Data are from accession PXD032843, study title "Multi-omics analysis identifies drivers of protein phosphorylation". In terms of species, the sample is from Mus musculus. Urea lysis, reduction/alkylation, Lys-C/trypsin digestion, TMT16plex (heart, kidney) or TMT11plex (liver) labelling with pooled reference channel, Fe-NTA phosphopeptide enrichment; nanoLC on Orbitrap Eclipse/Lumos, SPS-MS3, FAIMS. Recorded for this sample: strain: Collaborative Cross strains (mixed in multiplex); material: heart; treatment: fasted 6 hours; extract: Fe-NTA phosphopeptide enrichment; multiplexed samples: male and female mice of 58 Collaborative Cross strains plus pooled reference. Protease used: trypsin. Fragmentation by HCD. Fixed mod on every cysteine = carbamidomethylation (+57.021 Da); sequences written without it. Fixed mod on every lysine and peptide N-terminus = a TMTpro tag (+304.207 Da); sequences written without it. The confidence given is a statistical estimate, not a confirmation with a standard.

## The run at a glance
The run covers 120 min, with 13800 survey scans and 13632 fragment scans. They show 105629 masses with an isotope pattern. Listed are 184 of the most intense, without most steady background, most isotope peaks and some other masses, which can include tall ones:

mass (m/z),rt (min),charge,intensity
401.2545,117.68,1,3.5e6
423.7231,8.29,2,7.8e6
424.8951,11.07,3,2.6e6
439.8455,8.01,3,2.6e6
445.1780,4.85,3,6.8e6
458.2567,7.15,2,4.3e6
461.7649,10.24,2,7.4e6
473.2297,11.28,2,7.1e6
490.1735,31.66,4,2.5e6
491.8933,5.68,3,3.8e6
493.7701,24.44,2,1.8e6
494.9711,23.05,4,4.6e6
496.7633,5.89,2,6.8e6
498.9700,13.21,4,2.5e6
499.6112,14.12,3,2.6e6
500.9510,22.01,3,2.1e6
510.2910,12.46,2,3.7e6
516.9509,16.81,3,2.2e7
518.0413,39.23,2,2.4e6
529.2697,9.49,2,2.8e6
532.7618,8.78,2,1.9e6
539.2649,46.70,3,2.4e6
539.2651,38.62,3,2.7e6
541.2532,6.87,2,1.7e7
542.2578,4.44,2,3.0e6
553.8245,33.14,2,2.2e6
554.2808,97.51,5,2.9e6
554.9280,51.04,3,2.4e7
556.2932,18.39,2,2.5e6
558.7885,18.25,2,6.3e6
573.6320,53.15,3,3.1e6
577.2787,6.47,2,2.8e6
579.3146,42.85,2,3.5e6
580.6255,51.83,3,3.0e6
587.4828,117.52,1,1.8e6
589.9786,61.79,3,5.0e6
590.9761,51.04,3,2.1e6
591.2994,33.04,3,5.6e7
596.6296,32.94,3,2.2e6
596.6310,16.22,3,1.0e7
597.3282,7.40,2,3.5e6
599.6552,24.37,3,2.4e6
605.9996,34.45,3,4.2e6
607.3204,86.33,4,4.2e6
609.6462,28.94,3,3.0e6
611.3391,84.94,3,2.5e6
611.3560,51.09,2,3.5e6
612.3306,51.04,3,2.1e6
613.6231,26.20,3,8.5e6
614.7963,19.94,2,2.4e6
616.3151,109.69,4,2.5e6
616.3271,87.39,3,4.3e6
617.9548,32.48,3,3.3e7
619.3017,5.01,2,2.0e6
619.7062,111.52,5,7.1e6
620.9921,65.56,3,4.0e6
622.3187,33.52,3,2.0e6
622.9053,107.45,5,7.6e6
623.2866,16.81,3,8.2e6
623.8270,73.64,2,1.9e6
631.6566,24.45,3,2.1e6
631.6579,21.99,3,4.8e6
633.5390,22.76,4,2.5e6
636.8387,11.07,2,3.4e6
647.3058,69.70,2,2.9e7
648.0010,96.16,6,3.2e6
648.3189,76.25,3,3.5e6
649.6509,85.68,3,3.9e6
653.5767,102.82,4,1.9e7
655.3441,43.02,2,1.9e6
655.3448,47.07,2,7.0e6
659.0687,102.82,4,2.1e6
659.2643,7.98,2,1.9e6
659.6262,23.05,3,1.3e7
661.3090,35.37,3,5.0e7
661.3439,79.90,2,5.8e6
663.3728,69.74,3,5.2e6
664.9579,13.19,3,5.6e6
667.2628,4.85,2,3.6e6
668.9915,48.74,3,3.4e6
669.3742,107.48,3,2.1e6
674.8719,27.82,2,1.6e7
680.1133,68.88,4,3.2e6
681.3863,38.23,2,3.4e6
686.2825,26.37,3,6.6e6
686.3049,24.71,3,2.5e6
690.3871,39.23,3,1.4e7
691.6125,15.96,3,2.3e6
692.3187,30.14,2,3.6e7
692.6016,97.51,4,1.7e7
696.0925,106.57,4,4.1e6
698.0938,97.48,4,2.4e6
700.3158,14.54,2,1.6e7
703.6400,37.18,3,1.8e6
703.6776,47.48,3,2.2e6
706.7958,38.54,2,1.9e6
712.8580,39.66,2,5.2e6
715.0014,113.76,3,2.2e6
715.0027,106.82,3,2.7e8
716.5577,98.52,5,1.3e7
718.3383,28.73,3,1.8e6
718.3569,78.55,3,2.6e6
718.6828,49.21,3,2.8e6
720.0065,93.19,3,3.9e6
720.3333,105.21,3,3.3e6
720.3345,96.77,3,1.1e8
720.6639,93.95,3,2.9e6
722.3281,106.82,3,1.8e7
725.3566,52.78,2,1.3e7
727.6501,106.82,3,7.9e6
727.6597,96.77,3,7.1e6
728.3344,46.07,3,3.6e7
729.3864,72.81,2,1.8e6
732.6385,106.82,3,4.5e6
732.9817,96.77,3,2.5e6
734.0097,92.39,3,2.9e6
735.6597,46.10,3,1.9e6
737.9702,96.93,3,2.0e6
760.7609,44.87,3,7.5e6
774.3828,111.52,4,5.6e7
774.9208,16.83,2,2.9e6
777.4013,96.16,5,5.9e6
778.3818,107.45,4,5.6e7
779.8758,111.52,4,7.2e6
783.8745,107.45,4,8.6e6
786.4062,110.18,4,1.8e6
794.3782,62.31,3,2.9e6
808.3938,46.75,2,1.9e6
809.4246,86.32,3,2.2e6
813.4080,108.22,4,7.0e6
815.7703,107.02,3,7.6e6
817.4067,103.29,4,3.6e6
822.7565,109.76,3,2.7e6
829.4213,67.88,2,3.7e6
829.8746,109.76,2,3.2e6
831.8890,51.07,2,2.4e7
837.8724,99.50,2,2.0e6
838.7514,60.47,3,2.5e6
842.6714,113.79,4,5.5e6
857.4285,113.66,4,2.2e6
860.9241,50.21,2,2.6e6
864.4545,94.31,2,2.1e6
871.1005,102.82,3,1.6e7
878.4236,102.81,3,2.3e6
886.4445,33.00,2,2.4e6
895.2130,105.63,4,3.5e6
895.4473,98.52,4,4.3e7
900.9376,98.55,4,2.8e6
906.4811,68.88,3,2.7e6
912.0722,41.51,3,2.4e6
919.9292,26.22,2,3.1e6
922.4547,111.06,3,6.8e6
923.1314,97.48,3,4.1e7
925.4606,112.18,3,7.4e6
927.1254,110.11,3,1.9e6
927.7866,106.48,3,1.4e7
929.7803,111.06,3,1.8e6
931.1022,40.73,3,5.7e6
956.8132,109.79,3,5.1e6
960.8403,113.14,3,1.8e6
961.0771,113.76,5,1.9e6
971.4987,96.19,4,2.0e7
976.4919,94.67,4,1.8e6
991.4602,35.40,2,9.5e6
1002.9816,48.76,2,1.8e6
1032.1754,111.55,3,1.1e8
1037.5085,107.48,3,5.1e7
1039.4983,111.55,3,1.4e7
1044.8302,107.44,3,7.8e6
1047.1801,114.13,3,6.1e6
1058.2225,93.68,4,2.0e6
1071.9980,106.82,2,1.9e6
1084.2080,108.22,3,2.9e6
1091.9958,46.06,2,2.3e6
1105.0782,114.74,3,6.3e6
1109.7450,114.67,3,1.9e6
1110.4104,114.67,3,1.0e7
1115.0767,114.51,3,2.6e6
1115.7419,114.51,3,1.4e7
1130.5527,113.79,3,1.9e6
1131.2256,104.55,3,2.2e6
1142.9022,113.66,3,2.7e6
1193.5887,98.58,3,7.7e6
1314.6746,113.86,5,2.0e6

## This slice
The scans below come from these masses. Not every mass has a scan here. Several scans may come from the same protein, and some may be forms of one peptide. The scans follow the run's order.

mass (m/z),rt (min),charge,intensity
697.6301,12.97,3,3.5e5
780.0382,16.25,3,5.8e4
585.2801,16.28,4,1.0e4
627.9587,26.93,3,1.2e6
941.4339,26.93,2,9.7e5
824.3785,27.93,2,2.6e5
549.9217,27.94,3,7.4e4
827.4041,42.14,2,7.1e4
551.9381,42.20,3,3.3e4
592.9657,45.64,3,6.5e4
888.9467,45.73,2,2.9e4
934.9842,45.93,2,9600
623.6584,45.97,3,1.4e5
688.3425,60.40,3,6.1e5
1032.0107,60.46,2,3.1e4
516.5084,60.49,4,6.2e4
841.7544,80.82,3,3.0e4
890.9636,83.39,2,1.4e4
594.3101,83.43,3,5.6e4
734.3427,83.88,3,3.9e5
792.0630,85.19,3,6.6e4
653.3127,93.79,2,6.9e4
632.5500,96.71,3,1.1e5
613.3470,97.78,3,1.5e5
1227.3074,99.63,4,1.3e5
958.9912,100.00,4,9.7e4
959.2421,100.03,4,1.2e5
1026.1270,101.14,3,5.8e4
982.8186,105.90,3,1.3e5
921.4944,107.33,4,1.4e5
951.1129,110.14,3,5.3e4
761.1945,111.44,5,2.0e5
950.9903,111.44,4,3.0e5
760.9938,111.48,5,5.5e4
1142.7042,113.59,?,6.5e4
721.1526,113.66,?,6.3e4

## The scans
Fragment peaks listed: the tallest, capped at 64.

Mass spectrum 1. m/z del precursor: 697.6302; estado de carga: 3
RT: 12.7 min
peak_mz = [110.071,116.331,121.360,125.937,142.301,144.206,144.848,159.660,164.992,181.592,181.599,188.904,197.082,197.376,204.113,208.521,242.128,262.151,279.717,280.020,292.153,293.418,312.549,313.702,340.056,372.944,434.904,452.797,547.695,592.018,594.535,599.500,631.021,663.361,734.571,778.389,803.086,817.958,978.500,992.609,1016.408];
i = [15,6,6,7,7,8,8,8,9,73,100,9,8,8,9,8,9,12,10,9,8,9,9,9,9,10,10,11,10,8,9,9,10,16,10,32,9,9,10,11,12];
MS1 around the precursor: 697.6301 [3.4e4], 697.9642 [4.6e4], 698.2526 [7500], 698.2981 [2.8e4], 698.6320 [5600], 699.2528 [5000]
Peptide call: TGEADLSHTSS[Phospho]DDESR (very low); alternatively TGEADLSHTS[Phospho]SDDESR (very low); alternatively TGEADLSHT[Phospho]SSDDESR (very low)
These differ only in where the modification sits.
From: Obscurin (Obscn, A2AAJ9)
Annotated peaks (best match):
ion	m/z
b5	778.389
b4	663.361
immonium H	110.071
y2	262.151
b7	978.500

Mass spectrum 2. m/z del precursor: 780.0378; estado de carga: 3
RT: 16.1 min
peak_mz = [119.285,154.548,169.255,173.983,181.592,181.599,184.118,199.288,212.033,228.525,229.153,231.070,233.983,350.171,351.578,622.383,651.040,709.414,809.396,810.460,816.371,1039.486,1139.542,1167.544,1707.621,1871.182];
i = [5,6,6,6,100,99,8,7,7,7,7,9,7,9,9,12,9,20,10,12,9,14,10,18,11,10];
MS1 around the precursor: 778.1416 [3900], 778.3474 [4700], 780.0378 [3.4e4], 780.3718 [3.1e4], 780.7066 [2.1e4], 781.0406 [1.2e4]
Peptide call: SQSSDTEQPS[Phospho]PTSGGGK (high)
From: Eukaryotic translation initiation factor 4B (Eif4b, Q8BGD9)
Annotated peaks:
ion	m/z
y5	709.414
b8	1167.544
b7	1039.486
y6	810.460
y4	622.383
b5	809.396
a8	1139.542

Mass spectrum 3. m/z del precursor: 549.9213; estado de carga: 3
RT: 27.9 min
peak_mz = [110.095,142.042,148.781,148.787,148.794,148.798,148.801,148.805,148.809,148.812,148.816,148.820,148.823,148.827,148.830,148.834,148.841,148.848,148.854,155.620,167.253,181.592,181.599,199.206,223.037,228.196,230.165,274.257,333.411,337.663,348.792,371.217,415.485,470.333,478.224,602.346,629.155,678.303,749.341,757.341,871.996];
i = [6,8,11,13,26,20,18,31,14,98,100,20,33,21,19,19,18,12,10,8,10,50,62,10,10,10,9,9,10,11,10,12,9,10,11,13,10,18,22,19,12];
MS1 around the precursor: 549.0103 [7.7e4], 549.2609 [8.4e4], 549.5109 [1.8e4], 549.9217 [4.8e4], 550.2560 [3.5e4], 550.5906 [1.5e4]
Peptide call: S[Phospho]LDGAAAAESTDR (high)
From: Protein 4.1 (Epb41, P48193)
Annotated peaks:
ion	m/z
y7	749.341
b4	757.341
y6	678.303
b3-H3PO4	602.346
y4	478.224

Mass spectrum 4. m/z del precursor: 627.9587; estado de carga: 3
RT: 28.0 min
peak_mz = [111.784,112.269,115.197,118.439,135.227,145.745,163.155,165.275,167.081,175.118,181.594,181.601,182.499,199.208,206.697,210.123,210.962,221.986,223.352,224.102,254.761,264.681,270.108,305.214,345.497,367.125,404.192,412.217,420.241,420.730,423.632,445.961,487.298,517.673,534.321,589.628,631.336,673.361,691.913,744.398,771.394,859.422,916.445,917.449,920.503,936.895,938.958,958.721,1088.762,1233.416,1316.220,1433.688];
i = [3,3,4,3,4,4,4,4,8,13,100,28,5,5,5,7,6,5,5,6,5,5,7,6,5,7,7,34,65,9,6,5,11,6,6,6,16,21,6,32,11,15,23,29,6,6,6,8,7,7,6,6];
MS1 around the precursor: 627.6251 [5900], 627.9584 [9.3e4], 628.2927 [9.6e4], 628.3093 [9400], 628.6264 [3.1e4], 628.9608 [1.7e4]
Peptide call: DPNAS[Phospho]PGDAGEQAIR (very high)
From: Vinculin (Vcl, Q64727)
Annotated peaks:
ion	m/z
b1	420.241
y7	744.398
y9	916.445
y6	673.361
b3	631.336
y8	859.422
y1	175.118
y4	487.298
b5-H3PO4	771.394
PGD internal	270.108
whole tag	305.214

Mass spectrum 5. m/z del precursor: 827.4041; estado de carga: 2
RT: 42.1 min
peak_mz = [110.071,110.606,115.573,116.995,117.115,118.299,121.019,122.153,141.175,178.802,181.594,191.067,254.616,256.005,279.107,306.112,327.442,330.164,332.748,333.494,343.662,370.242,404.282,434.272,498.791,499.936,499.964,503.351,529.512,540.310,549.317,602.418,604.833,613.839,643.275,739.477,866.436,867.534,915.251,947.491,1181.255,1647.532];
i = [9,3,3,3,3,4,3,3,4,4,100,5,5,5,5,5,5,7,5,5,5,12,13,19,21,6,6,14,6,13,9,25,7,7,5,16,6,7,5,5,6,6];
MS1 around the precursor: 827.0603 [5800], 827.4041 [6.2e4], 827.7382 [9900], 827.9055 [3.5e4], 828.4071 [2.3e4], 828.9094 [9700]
Peptide call: VVVHQETEIS[Phospho]E (high); alternatively VVVHQET[Phospho]EISE (very low)
These differ only in where the modification sits.
From: Protein 4.1 (Epb41, P48193)
Annotated peaks (best match):
ion	m/z
b3	602.418
b6²⁺	498.791
b5²⁺	434.272
b4	739.477
b2	503.351
b1	404.282
b7-H2O²⁺	540.310
b7²⁺	549.317
immonium H	110.071
b5	867.534
b8-H2O²⁺	604.833
y3-H3PO4	330.164
b8²⁺	613.839

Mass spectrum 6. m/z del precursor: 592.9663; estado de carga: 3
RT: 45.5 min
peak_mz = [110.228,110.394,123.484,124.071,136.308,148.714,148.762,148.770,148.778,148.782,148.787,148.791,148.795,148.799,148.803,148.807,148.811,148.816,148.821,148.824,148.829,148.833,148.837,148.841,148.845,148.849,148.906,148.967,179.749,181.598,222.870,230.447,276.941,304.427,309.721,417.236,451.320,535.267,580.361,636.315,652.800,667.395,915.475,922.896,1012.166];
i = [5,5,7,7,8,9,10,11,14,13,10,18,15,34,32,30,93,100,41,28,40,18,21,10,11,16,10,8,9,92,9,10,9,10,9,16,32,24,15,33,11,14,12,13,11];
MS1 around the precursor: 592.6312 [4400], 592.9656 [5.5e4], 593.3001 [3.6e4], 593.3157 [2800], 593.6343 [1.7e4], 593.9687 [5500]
Peptide call: DDTPLS[Phospho]PSEK (very high)
From: Obscurin (Obscn, A2AAJ9)
Annotated peaks:
ion	m/z
b3	636.315
y1	451.320
b2	535.267
y5-H3PO4²⁺	417.236
y2	580.361
y3	667.395
b6-H3PO4	915.475

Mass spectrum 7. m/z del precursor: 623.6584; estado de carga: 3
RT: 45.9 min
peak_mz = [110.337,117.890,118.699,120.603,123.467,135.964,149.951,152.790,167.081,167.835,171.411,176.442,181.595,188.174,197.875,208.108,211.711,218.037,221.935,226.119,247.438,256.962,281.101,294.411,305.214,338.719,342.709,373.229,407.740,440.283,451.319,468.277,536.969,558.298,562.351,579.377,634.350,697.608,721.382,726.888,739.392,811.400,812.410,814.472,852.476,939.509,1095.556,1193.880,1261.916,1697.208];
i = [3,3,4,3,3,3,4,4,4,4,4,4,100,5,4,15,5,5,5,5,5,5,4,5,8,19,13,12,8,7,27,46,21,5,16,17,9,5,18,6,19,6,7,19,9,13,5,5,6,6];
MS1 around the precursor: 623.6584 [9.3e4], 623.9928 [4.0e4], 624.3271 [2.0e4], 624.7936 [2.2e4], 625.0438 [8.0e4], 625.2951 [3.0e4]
Peptide call: YPSSISSS[Phospho]PQK (high)
From: Ubiquitin-associated protein 2-like (Ubap2l, Q80X50)
Annotated peaks:
ion	m/z
b1	468.277
y1	451.319
y3²⁺	338.719
b4	739.392
b4-H2O	721.382
y2	579.377
y2-NH3	562.351
b6	939.509
y4-H3PO4²⁺	373.229
b5	852.476
b3-H2O	634.350
whole tag	305.214
a1	440.283
b8-H3PO4	1095.556
PQ internal	226.119

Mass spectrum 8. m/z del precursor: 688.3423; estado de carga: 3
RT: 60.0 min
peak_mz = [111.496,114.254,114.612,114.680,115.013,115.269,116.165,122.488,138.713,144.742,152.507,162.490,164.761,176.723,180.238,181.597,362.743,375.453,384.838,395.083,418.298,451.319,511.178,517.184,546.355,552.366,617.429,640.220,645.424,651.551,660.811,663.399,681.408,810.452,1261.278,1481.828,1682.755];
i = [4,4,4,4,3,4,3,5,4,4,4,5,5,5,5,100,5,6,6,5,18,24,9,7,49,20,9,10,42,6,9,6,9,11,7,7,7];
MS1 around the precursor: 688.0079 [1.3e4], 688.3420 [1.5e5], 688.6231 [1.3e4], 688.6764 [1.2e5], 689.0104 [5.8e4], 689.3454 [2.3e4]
Peptide call: LQVPGGDS[Phospho]DEETK (very high)
From: Obscurin (Obscn, A2AAJ9)
Annotated peaks:
ion	m/z
b2	546.355
b3	645.424
y1	451.319
y2	552.366
b1	418.298
y4	810.452
y10-H3PO4²⁺	660.811
y3	681.408
a3	617.429
y3-H2O	663.399

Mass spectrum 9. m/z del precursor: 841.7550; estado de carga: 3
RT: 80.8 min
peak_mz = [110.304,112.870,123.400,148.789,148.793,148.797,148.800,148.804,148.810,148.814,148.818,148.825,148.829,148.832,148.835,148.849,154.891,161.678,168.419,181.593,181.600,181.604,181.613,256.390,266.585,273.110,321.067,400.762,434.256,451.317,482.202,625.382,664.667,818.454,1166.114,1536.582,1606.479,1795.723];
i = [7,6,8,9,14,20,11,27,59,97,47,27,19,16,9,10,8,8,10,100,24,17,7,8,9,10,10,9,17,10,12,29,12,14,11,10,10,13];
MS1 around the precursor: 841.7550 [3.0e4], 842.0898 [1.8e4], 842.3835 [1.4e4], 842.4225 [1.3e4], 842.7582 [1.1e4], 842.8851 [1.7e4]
Peptide call: EVDGLLTSDPM[Oxidation]GS[Phospho]PVSSK (low); alternatively EVDGLLTS[Phospho]DPM[Oxidation]GSPVSSK (very low); alternatively EVDGLLT[Phospho]SDPM[Oxidation]GSPVSSK (very low)
These differ only in where the modification sits.
From: Ataxin-2-like protein (Atxn2l, Q7TQH0), if the peptide is right
Annotated peaks (best match):
ion	m/z
y3	625.382
b1	434.256
b5	818.454
y1	451.317

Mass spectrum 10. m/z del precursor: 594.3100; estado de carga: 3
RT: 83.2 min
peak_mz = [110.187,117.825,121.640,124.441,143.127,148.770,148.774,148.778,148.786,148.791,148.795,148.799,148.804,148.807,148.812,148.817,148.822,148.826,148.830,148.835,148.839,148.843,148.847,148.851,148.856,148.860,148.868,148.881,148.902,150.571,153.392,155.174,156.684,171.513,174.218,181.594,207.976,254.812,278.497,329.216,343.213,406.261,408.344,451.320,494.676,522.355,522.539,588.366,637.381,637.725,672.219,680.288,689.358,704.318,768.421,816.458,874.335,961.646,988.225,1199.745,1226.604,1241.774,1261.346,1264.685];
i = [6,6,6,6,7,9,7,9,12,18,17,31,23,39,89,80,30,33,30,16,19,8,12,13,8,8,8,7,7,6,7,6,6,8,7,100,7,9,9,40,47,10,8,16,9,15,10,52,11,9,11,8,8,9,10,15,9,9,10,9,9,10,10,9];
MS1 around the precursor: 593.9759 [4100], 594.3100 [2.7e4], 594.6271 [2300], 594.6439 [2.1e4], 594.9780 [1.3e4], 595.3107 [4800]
Peptide call: TIS[Phospho]PMVMDAK (high)
From: Vinculin (Vcl, Q64727)
Annotated peaks:
ion	m/z
b3-H3PO4	588.366
y1	451.320
y2	522.355
b5-H3PO4	816.458
y3	637.381
y4	768.421
b1	406.261

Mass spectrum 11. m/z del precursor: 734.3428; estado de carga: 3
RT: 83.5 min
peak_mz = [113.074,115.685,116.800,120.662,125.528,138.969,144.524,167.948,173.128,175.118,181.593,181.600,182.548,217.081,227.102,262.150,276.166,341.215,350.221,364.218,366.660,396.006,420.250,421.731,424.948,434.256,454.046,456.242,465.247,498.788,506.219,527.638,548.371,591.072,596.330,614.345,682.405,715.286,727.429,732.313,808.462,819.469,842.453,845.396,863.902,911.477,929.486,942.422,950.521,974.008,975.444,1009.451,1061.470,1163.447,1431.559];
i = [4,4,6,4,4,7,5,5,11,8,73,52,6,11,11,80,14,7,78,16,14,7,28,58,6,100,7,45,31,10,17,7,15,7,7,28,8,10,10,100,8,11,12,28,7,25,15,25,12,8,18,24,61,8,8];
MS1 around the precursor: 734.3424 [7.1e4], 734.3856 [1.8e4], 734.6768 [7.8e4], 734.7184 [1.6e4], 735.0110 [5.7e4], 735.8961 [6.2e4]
Peptide call: EPT[Phospho]LDSISELPEEDSR (very high)
From: Obscurin (Obscn, A2AAJ9)
Annotated peaks:
ion	m/z
y6	732.313
b1	434.256
y2	262.150
y9	1061.470
y7	845.396
b3-H3PO4	614.345
b6-H2O	1009.451
y4	506.219
b6-H3PO4	929.486
y6²⁺	366.660
b5-H3PO4	842.453
SE internal	217.081
PE internal	227.102
y6-NH3	715.286
b4-H3PO4	727.429
y1	175.118

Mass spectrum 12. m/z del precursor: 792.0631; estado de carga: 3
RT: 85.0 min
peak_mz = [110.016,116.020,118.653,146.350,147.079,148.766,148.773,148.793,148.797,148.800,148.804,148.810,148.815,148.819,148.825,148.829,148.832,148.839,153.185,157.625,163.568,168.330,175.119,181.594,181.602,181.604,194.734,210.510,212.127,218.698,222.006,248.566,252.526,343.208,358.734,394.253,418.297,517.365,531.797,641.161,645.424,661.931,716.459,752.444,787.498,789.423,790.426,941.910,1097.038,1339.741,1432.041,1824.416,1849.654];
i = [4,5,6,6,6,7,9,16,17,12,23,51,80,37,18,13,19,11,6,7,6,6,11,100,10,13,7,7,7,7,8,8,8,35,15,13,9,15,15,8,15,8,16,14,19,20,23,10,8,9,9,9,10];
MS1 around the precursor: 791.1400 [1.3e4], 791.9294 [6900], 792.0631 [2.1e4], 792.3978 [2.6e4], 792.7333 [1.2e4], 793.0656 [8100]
Peptide call: LVQAAQM[Oxidation]LQS[Phospho]DPYSVPAR (high)
From: Vinculin (Vcl, Q64727)
Annotated peaks:
ion	m/z
y3	343.208
y7	789.423
b5	787.498
b4	716.459
b3	645.424
b2	517.365
y1	175.119
b1	418.297

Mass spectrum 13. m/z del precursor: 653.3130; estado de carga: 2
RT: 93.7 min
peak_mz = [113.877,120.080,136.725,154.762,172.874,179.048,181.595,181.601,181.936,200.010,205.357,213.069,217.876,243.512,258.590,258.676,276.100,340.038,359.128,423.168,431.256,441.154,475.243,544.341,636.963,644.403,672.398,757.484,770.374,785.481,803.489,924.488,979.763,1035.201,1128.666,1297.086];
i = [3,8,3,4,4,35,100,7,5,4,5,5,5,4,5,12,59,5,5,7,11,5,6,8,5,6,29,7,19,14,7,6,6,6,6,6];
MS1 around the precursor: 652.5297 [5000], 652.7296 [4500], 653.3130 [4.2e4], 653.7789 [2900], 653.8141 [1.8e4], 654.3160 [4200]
Peptide call: GS[Phospho]LQLFPC (very high)
From: Obscurin (Obscn, A2AAJ9)
Annotated peaks:
ion	m/z
y2	276.100
y1	179.048
b4-H3PO4	672.398
b4	770.374
b5-H3PO4	785.481
b2-H3PO4	431.256
b3-H3PO4	544.341
immonium F	120.080
y3	423.168

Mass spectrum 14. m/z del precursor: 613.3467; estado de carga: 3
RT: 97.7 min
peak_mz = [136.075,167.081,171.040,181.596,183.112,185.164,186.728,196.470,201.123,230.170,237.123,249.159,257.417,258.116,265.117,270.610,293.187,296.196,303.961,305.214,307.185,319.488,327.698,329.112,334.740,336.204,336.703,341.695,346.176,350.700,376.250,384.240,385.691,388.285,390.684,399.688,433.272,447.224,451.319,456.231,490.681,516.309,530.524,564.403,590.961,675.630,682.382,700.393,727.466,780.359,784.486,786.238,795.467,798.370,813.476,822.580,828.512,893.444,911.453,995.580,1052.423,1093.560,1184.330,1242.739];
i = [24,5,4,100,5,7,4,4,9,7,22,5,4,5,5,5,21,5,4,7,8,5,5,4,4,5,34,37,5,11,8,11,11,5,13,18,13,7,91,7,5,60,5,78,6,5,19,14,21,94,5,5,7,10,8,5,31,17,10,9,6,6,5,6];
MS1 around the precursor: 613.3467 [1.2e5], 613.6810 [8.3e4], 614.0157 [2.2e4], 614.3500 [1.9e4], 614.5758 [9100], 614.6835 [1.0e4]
Peptide call: AGT[Phospho]PSLVTYLK (very high)
From: Obscurin (Obscn, A2AAJ9)
Annotated peaks:
ion	m/z
b5-H2O	780.359
y1	451.319
y2	564.403
b3-H3PO4	516.309
y4	828.512
immonium Y	136.075
TY-CO internal	237.123
y3	727.466
b6-H2O	893.444
b5-H3PO4	700.393
b2	433.272
b5	798.370
b6	911.453
SL internal	201.123
b1	376.250
b6-H3PO4	813.476
whole tag	305.214
b8-H2O	1093.560
TY internal	265.117
SL-H2O internal	183.112

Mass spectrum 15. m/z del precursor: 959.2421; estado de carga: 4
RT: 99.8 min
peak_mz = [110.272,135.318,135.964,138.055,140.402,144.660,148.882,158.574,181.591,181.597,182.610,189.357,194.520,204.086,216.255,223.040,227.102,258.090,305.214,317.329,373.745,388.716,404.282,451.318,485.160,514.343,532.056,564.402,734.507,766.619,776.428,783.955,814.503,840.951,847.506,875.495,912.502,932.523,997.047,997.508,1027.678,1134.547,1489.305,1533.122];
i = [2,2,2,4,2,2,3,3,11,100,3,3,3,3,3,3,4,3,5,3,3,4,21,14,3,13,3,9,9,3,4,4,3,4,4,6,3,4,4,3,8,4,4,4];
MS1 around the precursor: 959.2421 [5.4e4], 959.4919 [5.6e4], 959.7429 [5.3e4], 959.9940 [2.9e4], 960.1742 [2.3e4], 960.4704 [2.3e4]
Peptide call: VPM[Oxidation]AGVGGTEGPEQLPAPCPSQTGS[Phospho]PPVGLIK via the M+1 peak (low); alternatively VPM[Oxidation]AGVGGTEGPEQLPAPCPS[Phospho]QTGSPPVGLIK via the M+1 peak (very low); alternatively VPM[Oxidation]AGVGGTEGPEQLPAPCPSQT[Phospho]GSPPVGLIK via the M+1 peak (very low)
These differ only in where the modification sits.
From: Ataxin-2-like protein (Atxn2l, Q7TQH0)
Annotated peaks (best match):
ion	m/z
b1	404.282
y1	451.318
y7²⁺	514.343
y4	734.507
y2	564.402
y7	1027.678
b6	875.495
whole tag	305.214
y13-H3PO4²⁺	783.955
b7	932.523
a6	847.506
b5	776.428
y15-H3PO4²⁺	912.502

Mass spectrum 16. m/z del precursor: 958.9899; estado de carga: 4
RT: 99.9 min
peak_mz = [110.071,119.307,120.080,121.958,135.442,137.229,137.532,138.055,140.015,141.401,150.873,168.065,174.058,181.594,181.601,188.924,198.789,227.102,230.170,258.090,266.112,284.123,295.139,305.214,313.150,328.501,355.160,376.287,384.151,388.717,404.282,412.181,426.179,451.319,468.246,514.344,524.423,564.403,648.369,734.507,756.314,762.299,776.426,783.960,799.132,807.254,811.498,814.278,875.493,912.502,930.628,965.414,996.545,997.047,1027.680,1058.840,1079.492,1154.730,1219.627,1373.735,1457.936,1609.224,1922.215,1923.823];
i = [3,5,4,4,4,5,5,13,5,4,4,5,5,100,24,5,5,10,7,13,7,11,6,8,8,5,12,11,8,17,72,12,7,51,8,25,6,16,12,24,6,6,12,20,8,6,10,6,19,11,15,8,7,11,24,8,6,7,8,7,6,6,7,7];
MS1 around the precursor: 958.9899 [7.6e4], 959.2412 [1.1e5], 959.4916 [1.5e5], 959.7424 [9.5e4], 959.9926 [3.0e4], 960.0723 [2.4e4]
Peptide call: VPM[Oxidation]AGVGGTEGPEQLPAPCPSQTGS[Phospho]PPVGLIK (low); alternatively VPM[Oxidation]AGVGGTEGPEQLPAPCPS[Phospho]QTGSPPVGLIK (very low); alternatively VPM[Oxidation]AGVGGTEGPEQLPAPCPSQT[Phospho]GSPPVGLIK (very low)
These differ only in where the modification sits.
From: Ataxin-2-like protein (Atxn2l, Q7TQH0)
Annotated peaks (best match):
ion	m/z
b1	404.282
y1	451.319
y7²⁺	514.344
y7	1027.680
y4	734.507
y13-H3PO4²⁺	783.960
b6	875.493
y2	564.403
y6	930.628
PC internal	258.090
PEQ internal	355.160
b5	776.426
GPEQ internal	412.181
b3	648.369
a1	376.287
y15-H3PO4²⁺	912.502
y17-H3PO4²⁺ isotope	997.047
EGP internal	284.123
b6-CH4SO	811.498
PE internal	227.102
whole tag	305.214
b10	1219.627
PEQL internal	468.246
PSQ internal	313.150
EGP-H2O internal	266.112
PAPC internal	426.179
y17-H3PO4²⁺	996.545
PSQ-H2O internal	295.139

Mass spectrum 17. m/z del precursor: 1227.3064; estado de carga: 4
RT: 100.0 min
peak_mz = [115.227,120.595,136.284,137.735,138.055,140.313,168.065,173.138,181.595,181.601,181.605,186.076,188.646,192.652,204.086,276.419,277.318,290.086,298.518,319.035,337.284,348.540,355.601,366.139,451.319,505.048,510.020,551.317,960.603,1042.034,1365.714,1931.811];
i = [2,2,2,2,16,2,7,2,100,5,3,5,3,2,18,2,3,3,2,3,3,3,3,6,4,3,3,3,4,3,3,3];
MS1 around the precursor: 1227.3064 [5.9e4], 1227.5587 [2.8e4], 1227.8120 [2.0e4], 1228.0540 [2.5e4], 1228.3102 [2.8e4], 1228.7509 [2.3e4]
Peptide call: no reliable match

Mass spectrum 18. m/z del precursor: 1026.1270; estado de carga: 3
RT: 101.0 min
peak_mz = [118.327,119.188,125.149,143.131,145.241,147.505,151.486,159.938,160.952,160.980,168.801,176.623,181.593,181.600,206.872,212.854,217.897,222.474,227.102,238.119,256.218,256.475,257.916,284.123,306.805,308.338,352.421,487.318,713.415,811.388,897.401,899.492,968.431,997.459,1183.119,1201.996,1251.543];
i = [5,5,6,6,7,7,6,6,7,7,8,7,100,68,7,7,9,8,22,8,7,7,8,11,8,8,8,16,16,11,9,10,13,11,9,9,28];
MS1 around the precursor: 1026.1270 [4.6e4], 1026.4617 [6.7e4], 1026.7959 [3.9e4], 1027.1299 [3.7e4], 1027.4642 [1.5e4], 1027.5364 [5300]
Peptide call: LS[Phospho]PEWGPTEAPEFPGEAVSEDEYR (high)
From: Obscurin (Obscn, A2AAJ9)
Annotated peaks:
ion	m/z
y11	1251.543
b2-H3PO4	487.318
b4-H3PO4	713.415
y8	968.431
b5	997.459
PGE internal	284.123
b4	811.388
b5-H3PO4	899.492
y7	897.401

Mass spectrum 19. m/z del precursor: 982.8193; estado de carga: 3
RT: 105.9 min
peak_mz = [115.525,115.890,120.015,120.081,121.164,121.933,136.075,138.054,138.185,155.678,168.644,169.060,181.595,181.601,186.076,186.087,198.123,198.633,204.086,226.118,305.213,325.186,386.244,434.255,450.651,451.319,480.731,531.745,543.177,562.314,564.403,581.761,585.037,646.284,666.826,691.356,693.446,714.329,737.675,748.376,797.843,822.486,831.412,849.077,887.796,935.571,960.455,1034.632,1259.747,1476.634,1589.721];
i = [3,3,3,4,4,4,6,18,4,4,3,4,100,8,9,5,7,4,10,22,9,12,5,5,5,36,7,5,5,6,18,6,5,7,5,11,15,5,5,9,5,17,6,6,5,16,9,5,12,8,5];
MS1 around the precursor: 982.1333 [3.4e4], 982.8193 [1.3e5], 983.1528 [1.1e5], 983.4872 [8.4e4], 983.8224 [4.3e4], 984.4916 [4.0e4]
Peptide call: EQEGT[Phospho]ESDEGQLPQVLEELK (high); alternatively EQEGTES[Phospho]DEGQLPQVLEELK (very low)
These differ only in where the modification sits.
From: Obscurin (Obscn, A2AAJ9)
Annotated peaks (best match):
ion	m/z
y1	451.319
y2	564.403
y4	822.486
y5	935.571
y3	693.446
y8	1259.747
PQV internal	325.186
b3	691.356
b4	748.376
b6-H3PO4	960.455
whole tag	305.213
b11-H3PO4	1476.634
b2	562.314
b5-H3PO4	831.412
b12-H3PO4	1589.721
y6	1034.632
b1	434.255

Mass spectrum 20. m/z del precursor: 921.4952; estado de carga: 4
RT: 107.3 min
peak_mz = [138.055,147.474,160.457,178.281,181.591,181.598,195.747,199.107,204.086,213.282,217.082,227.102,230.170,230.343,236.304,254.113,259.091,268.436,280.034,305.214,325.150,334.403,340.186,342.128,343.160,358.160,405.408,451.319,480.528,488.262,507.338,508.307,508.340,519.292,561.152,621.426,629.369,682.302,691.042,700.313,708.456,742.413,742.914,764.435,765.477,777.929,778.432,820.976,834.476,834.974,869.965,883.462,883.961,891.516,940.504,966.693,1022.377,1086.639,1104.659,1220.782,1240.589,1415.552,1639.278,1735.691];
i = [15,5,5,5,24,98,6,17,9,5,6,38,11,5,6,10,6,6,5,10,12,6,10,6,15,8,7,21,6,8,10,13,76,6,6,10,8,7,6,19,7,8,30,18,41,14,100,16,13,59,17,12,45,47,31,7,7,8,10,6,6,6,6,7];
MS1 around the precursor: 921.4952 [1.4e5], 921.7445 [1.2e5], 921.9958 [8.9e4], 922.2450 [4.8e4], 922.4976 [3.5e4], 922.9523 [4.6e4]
Peptide call: KYDLESAS[Phospho]AILPSSALEDPELGSLGK (low); alternatively KYDLES[Phospho]ASAILPSSALEDPELGSLGK (low)
These differ only in where the modification sits.
From: Rab11 family-interacting protein 5 (Rab11fip5, Q6ZQ33)
Annotated peaks (best match):
ion	m/z
b9-H3PO4²⁺	778.432
y2	508.340
b10-H3PO4²⁺	834.974
b11-H3PO4²⁺	891.516
b10²⁺	883.961
y5	765.477
PE internal	227.102
b11²⁺	940.504
b8-H3PO4²⁺	742.914
y1	451.319
PE-CO internal	199.107
PSSA internal	343.160
b3²⁺	508.307
y8	1104.659
y3	621.426
whole tag	305.214
PEL internal	340.186
b5²⁺	629.369
y8-H2O	1086.639
DLE internal	358.160
y4	708.456
EDP internal	342.128
ES internal	217.082

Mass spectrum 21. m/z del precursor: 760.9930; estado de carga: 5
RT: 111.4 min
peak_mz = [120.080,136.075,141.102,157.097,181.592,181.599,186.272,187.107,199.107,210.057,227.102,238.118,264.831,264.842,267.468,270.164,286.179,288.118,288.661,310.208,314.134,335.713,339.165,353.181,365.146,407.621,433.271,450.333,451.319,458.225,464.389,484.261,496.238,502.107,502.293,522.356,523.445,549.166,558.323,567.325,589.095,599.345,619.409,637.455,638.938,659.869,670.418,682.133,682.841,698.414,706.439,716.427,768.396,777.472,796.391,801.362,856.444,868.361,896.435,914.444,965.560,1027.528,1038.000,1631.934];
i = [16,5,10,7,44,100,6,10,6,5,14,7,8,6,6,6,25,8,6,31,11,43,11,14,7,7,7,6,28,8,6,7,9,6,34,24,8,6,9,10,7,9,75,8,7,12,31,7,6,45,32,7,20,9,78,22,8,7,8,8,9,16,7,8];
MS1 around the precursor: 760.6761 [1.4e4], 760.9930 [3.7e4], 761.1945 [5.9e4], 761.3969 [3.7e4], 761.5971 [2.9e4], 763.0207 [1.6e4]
Peptide call: GAS[Phospho]PVPESSLTADLLSVDAFAAPSPASTASPAK (high)
From: Clathrin coat assembly protein AP180 (Snap91, Q61548)
Annotated peaks:
ion	m/z
b5	796.391
y3	619.409
b5-H3PO4	698.414
b3-H3PO4	502.293
y4	706.439
y3²⁺	310.208
y1	451.319
y2	522.356
a5	768.396
immonium F	120.080
PE internal	227.102
APSP internal	353.181
PES internal	314.134
y9²⁺	567.325
SV internal	187.107
y5	777.472
y7	965.560
b4-H3PO4	599.345
y9-H2O²⁺	558.323
TAD internal	288.118
b2	433.271
PE-CO internal	199.107

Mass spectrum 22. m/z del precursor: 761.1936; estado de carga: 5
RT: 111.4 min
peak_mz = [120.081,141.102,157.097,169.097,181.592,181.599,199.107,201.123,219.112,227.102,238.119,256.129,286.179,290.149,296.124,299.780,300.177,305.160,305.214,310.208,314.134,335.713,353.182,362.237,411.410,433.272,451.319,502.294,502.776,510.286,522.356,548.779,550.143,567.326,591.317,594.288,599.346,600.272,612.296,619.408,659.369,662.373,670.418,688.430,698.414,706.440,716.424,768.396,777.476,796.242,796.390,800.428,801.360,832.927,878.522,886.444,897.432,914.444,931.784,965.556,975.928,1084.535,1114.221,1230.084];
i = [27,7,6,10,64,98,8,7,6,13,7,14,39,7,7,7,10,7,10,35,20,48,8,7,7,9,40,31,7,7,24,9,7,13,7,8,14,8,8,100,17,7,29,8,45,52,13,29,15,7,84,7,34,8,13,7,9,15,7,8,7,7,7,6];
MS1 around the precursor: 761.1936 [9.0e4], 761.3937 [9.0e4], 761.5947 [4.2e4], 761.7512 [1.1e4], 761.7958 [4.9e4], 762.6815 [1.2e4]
Peptide call: GAS[Phospho]PVPESSLTADLLSVDAFAAPSPASTASPAK via the M+1 peak (high)
From: Clathrin coat assembly protein AP180 (Snap91, Q61548)
Annotated peaks:
ion	m/z
y3	619.408
b5	796.390
y4	706.440
b5-H3PO4	698.414
y1	451.319
y3²⁺	310.208
b3-H3PO4	502.294
a5	768.396
immonium F	120.081
y2	522.356
PES internal	314.134
y11²⁺	659.369
y5	777.476
b4-H3PO4	599.346
APS internal	256.129
PE internal	227.102
y9²⁺	567.326
y6	878.522
whole tag	305.214
AP internal	169.097
b2	433.272
APSP internal	353.182
y4-H2O	688.430
PE-CO internal	199.107
y7	965.556
b3	600.272
AFA internal	290.149
SL internal	201.123
AP-CO internal	141.102
PES-H2O internal	296.124
y8-NH3²⁺	510.286
APS-H2O internal	238.119
b1	362.237
AF internal	219.112

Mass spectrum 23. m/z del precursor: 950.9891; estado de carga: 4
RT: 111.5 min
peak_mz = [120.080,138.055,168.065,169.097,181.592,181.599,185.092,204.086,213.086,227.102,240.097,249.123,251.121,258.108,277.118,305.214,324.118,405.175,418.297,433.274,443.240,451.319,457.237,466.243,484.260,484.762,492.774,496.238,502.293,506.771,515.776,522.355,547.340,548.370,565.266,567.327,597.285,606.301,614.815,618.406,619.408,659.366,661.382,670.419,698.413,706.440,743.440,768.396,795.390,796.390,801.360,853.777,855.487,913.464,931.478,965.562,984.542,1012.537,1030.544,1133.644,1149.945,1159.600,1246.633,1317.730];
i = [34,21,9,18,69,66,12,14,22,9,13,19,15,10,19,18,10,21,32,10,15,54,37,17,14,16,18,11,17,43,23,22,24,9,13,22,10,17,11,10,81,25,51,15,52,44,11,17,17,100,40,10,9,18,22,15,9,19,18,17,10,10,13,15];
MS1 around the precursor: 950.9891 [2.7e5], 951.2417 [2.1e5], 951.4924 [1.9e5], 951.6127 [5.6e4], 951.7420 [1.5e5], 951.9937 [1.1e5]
The same neutral mass as scan 21, in a different charge state and at about the same time. Recurring here: scan 21's b2, b5, y1, y2, y3, y4, y7 and y9²⁺.
Peptide call: GAS[Phospho]PVPESSLTADLLSVDAFAAPSPASTASPAK (high)
From: Clathrin coat assembly protein AP180 (Snap91, Q61548)
Annotated peaks:
ion	m/z
b5	796.390
y3	619.408
y1	451.319
b5-H3PO4	698.413
y4	706.440
immonium F	120.080
y11²⁺	659.366
y9²⁺	567.327
y2	522.355
DAFA internal	405.175
whole tag	305.214
a5	768.396
b3-H3PO4	502.293
y9	1133.644
y11	1317.730
y7	965.562
b2	433.274
PVPESS internal	597.285

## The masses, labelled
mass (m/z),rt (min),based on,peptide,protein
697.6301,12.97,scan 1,TGEADLSHTSS[Phospho]DDESR (site uncertain),Obscn
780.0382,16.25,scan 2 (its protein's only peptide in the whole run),SQSSDTEQPS[Phospho]PTSGGGK,Eif4b (rests on one peptide)
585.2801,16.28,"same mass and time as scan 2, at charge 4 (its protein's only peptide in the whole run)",SQSSDTEQPS[Phospho]PTSGGGK,Eif4b (rests on one peptide)
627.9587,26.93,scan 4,DPNAS[Phospho]PGDAGEQAIR,Vcl
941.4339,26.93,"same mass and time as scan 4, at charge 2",DPNAS[Phospho]PGDAGEQAIR,Vcl
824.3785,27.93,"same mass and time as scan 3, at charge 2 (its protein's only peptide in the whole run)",S[Phospho]LDGAAAAESTDR,Epb41 (rests on one peptide)
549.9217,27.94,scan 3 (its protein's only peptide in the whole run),S[Phospho]LDGAAAAESTDR,Epb41 (rests on one peptide)
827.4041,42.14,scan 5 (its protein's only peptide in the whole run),VVVHQETEIS[Phospho]E (site uncertain),Epb41 (rests on one peptide)
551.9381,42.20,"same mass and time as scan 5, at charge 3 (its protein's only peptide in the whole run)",VVVHQETEIS[Phospho]E (site uncertain),Epb41 (rests on one peptide)
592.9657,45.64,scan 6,DDTPLS[Phospho]PSEK,Obscn
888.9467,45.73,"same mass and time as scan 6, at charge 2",DDTPLS[Phospho]PSEK,Obscn
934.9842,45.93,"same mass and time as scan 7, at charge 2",YPSSISSS[Phospho]PQK,Ubap2l
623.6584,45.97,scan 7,YPSSISSS[Phospho]PQK,Ubap2l
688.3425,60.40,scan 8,LQVPGGDS[Phospho]DEETK,Obscn
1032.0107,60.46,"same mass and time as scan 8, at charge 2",LQVPGGDS[Phospho]DEETK,Obscn
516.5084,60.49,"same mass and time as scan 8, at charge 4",LQVPGGDS[Phospho]DEETK,Obscn
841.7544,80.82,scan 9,EVDGLLTSDPM[Oxidation]GS[Phospho]PVSSK (only a guess),"Atxn2l, if the peptide is right"
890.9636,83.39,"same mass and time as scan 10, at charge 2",TIS[Phospho]PMVMDAK,Vcl
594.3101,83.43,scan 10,TIS[Phospho]PMVMDAK,Vcl
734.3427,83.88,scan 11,EPT[Phospho]LDSISELPEEDSR,Obscn
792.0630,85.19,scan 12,LVQAAQM[Oxidation]LQS[Phospho]DPYSVPAR,Vcl
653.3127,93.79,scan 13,GS[Phospho]LQLFPC,Obscn
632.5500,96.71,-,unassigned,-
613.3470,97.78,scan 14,AGT[Phospho]PSLVTYLK,Obscn
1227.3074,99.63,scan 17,unassigned,-
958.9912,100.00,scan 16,VPM[Oxidation]AGVGGTEGPEQLPAPCPSQTGS[Phospho]PPVGLIK (site uncertain),Atxn2l
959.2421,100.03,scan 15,VPM[Oxidation]AGVGGTEGPEQLPAPCPSQTGS[Phospho]PPVGLIK via the M+1 peak (site uncertain),Atxn2l
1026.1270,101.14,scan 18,LS[Phospho]PEWGPTEAPEFPGEAVSEDEYR,Obscn
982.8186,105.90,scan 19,EQEGT[Phospho]ESDEGQLPQVLEELK (site uncertain),Obscn
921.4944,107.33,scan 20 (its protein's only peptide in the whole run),KYDLESAS[Phospho]AILPSSALEDPELGSLGK (site uncertain),Rab11fip5 (rests on one peptide)
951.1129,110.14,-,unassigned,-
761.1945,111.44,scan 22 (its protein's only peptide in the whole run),GAS[Phospho]PVPESSLTADLLSVDAFAAPSPASTASPAK via the M+1 peak,Snap91 (rests on one peptide)
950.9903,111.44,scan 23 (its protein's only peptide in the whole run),GAS[Phospho]PVPESSLTADLLSVDAFAAPSPASTASPAK,Snap91 (rests on one peptide)
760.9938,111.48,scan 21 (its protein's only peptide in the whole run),GAS[Phospho]PVPESSLTADLLSVDAFAAPSPASTASPAK,Snap91 (rests on one peptide)
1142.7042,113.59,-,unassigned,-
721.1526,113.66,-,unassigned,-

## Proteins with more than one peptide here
- Scans 1, 6, 8, 11, 13, 14, 18 and 19: 8 peptides of Obscurin (Obscn, A2AAJ9). These scans cover residues 2936-2945, 4959-4966, 5701-5716, 5744-5770, 6197-6216, 6505-6517 and 6617-6640 of its 8886 residues.
- Scans 3 and 5: 2 peptides of Protein 4.1 (Epb41, P48193). These scans cover residues 543-555 and 847-857 of its 858 residues.
- Scans 4, 10 and 12: 3 peptides of Vinculin (Vcl, Q64727). These scans cover residues 88-105, 286-300 and 793-802 of its 1066 residues.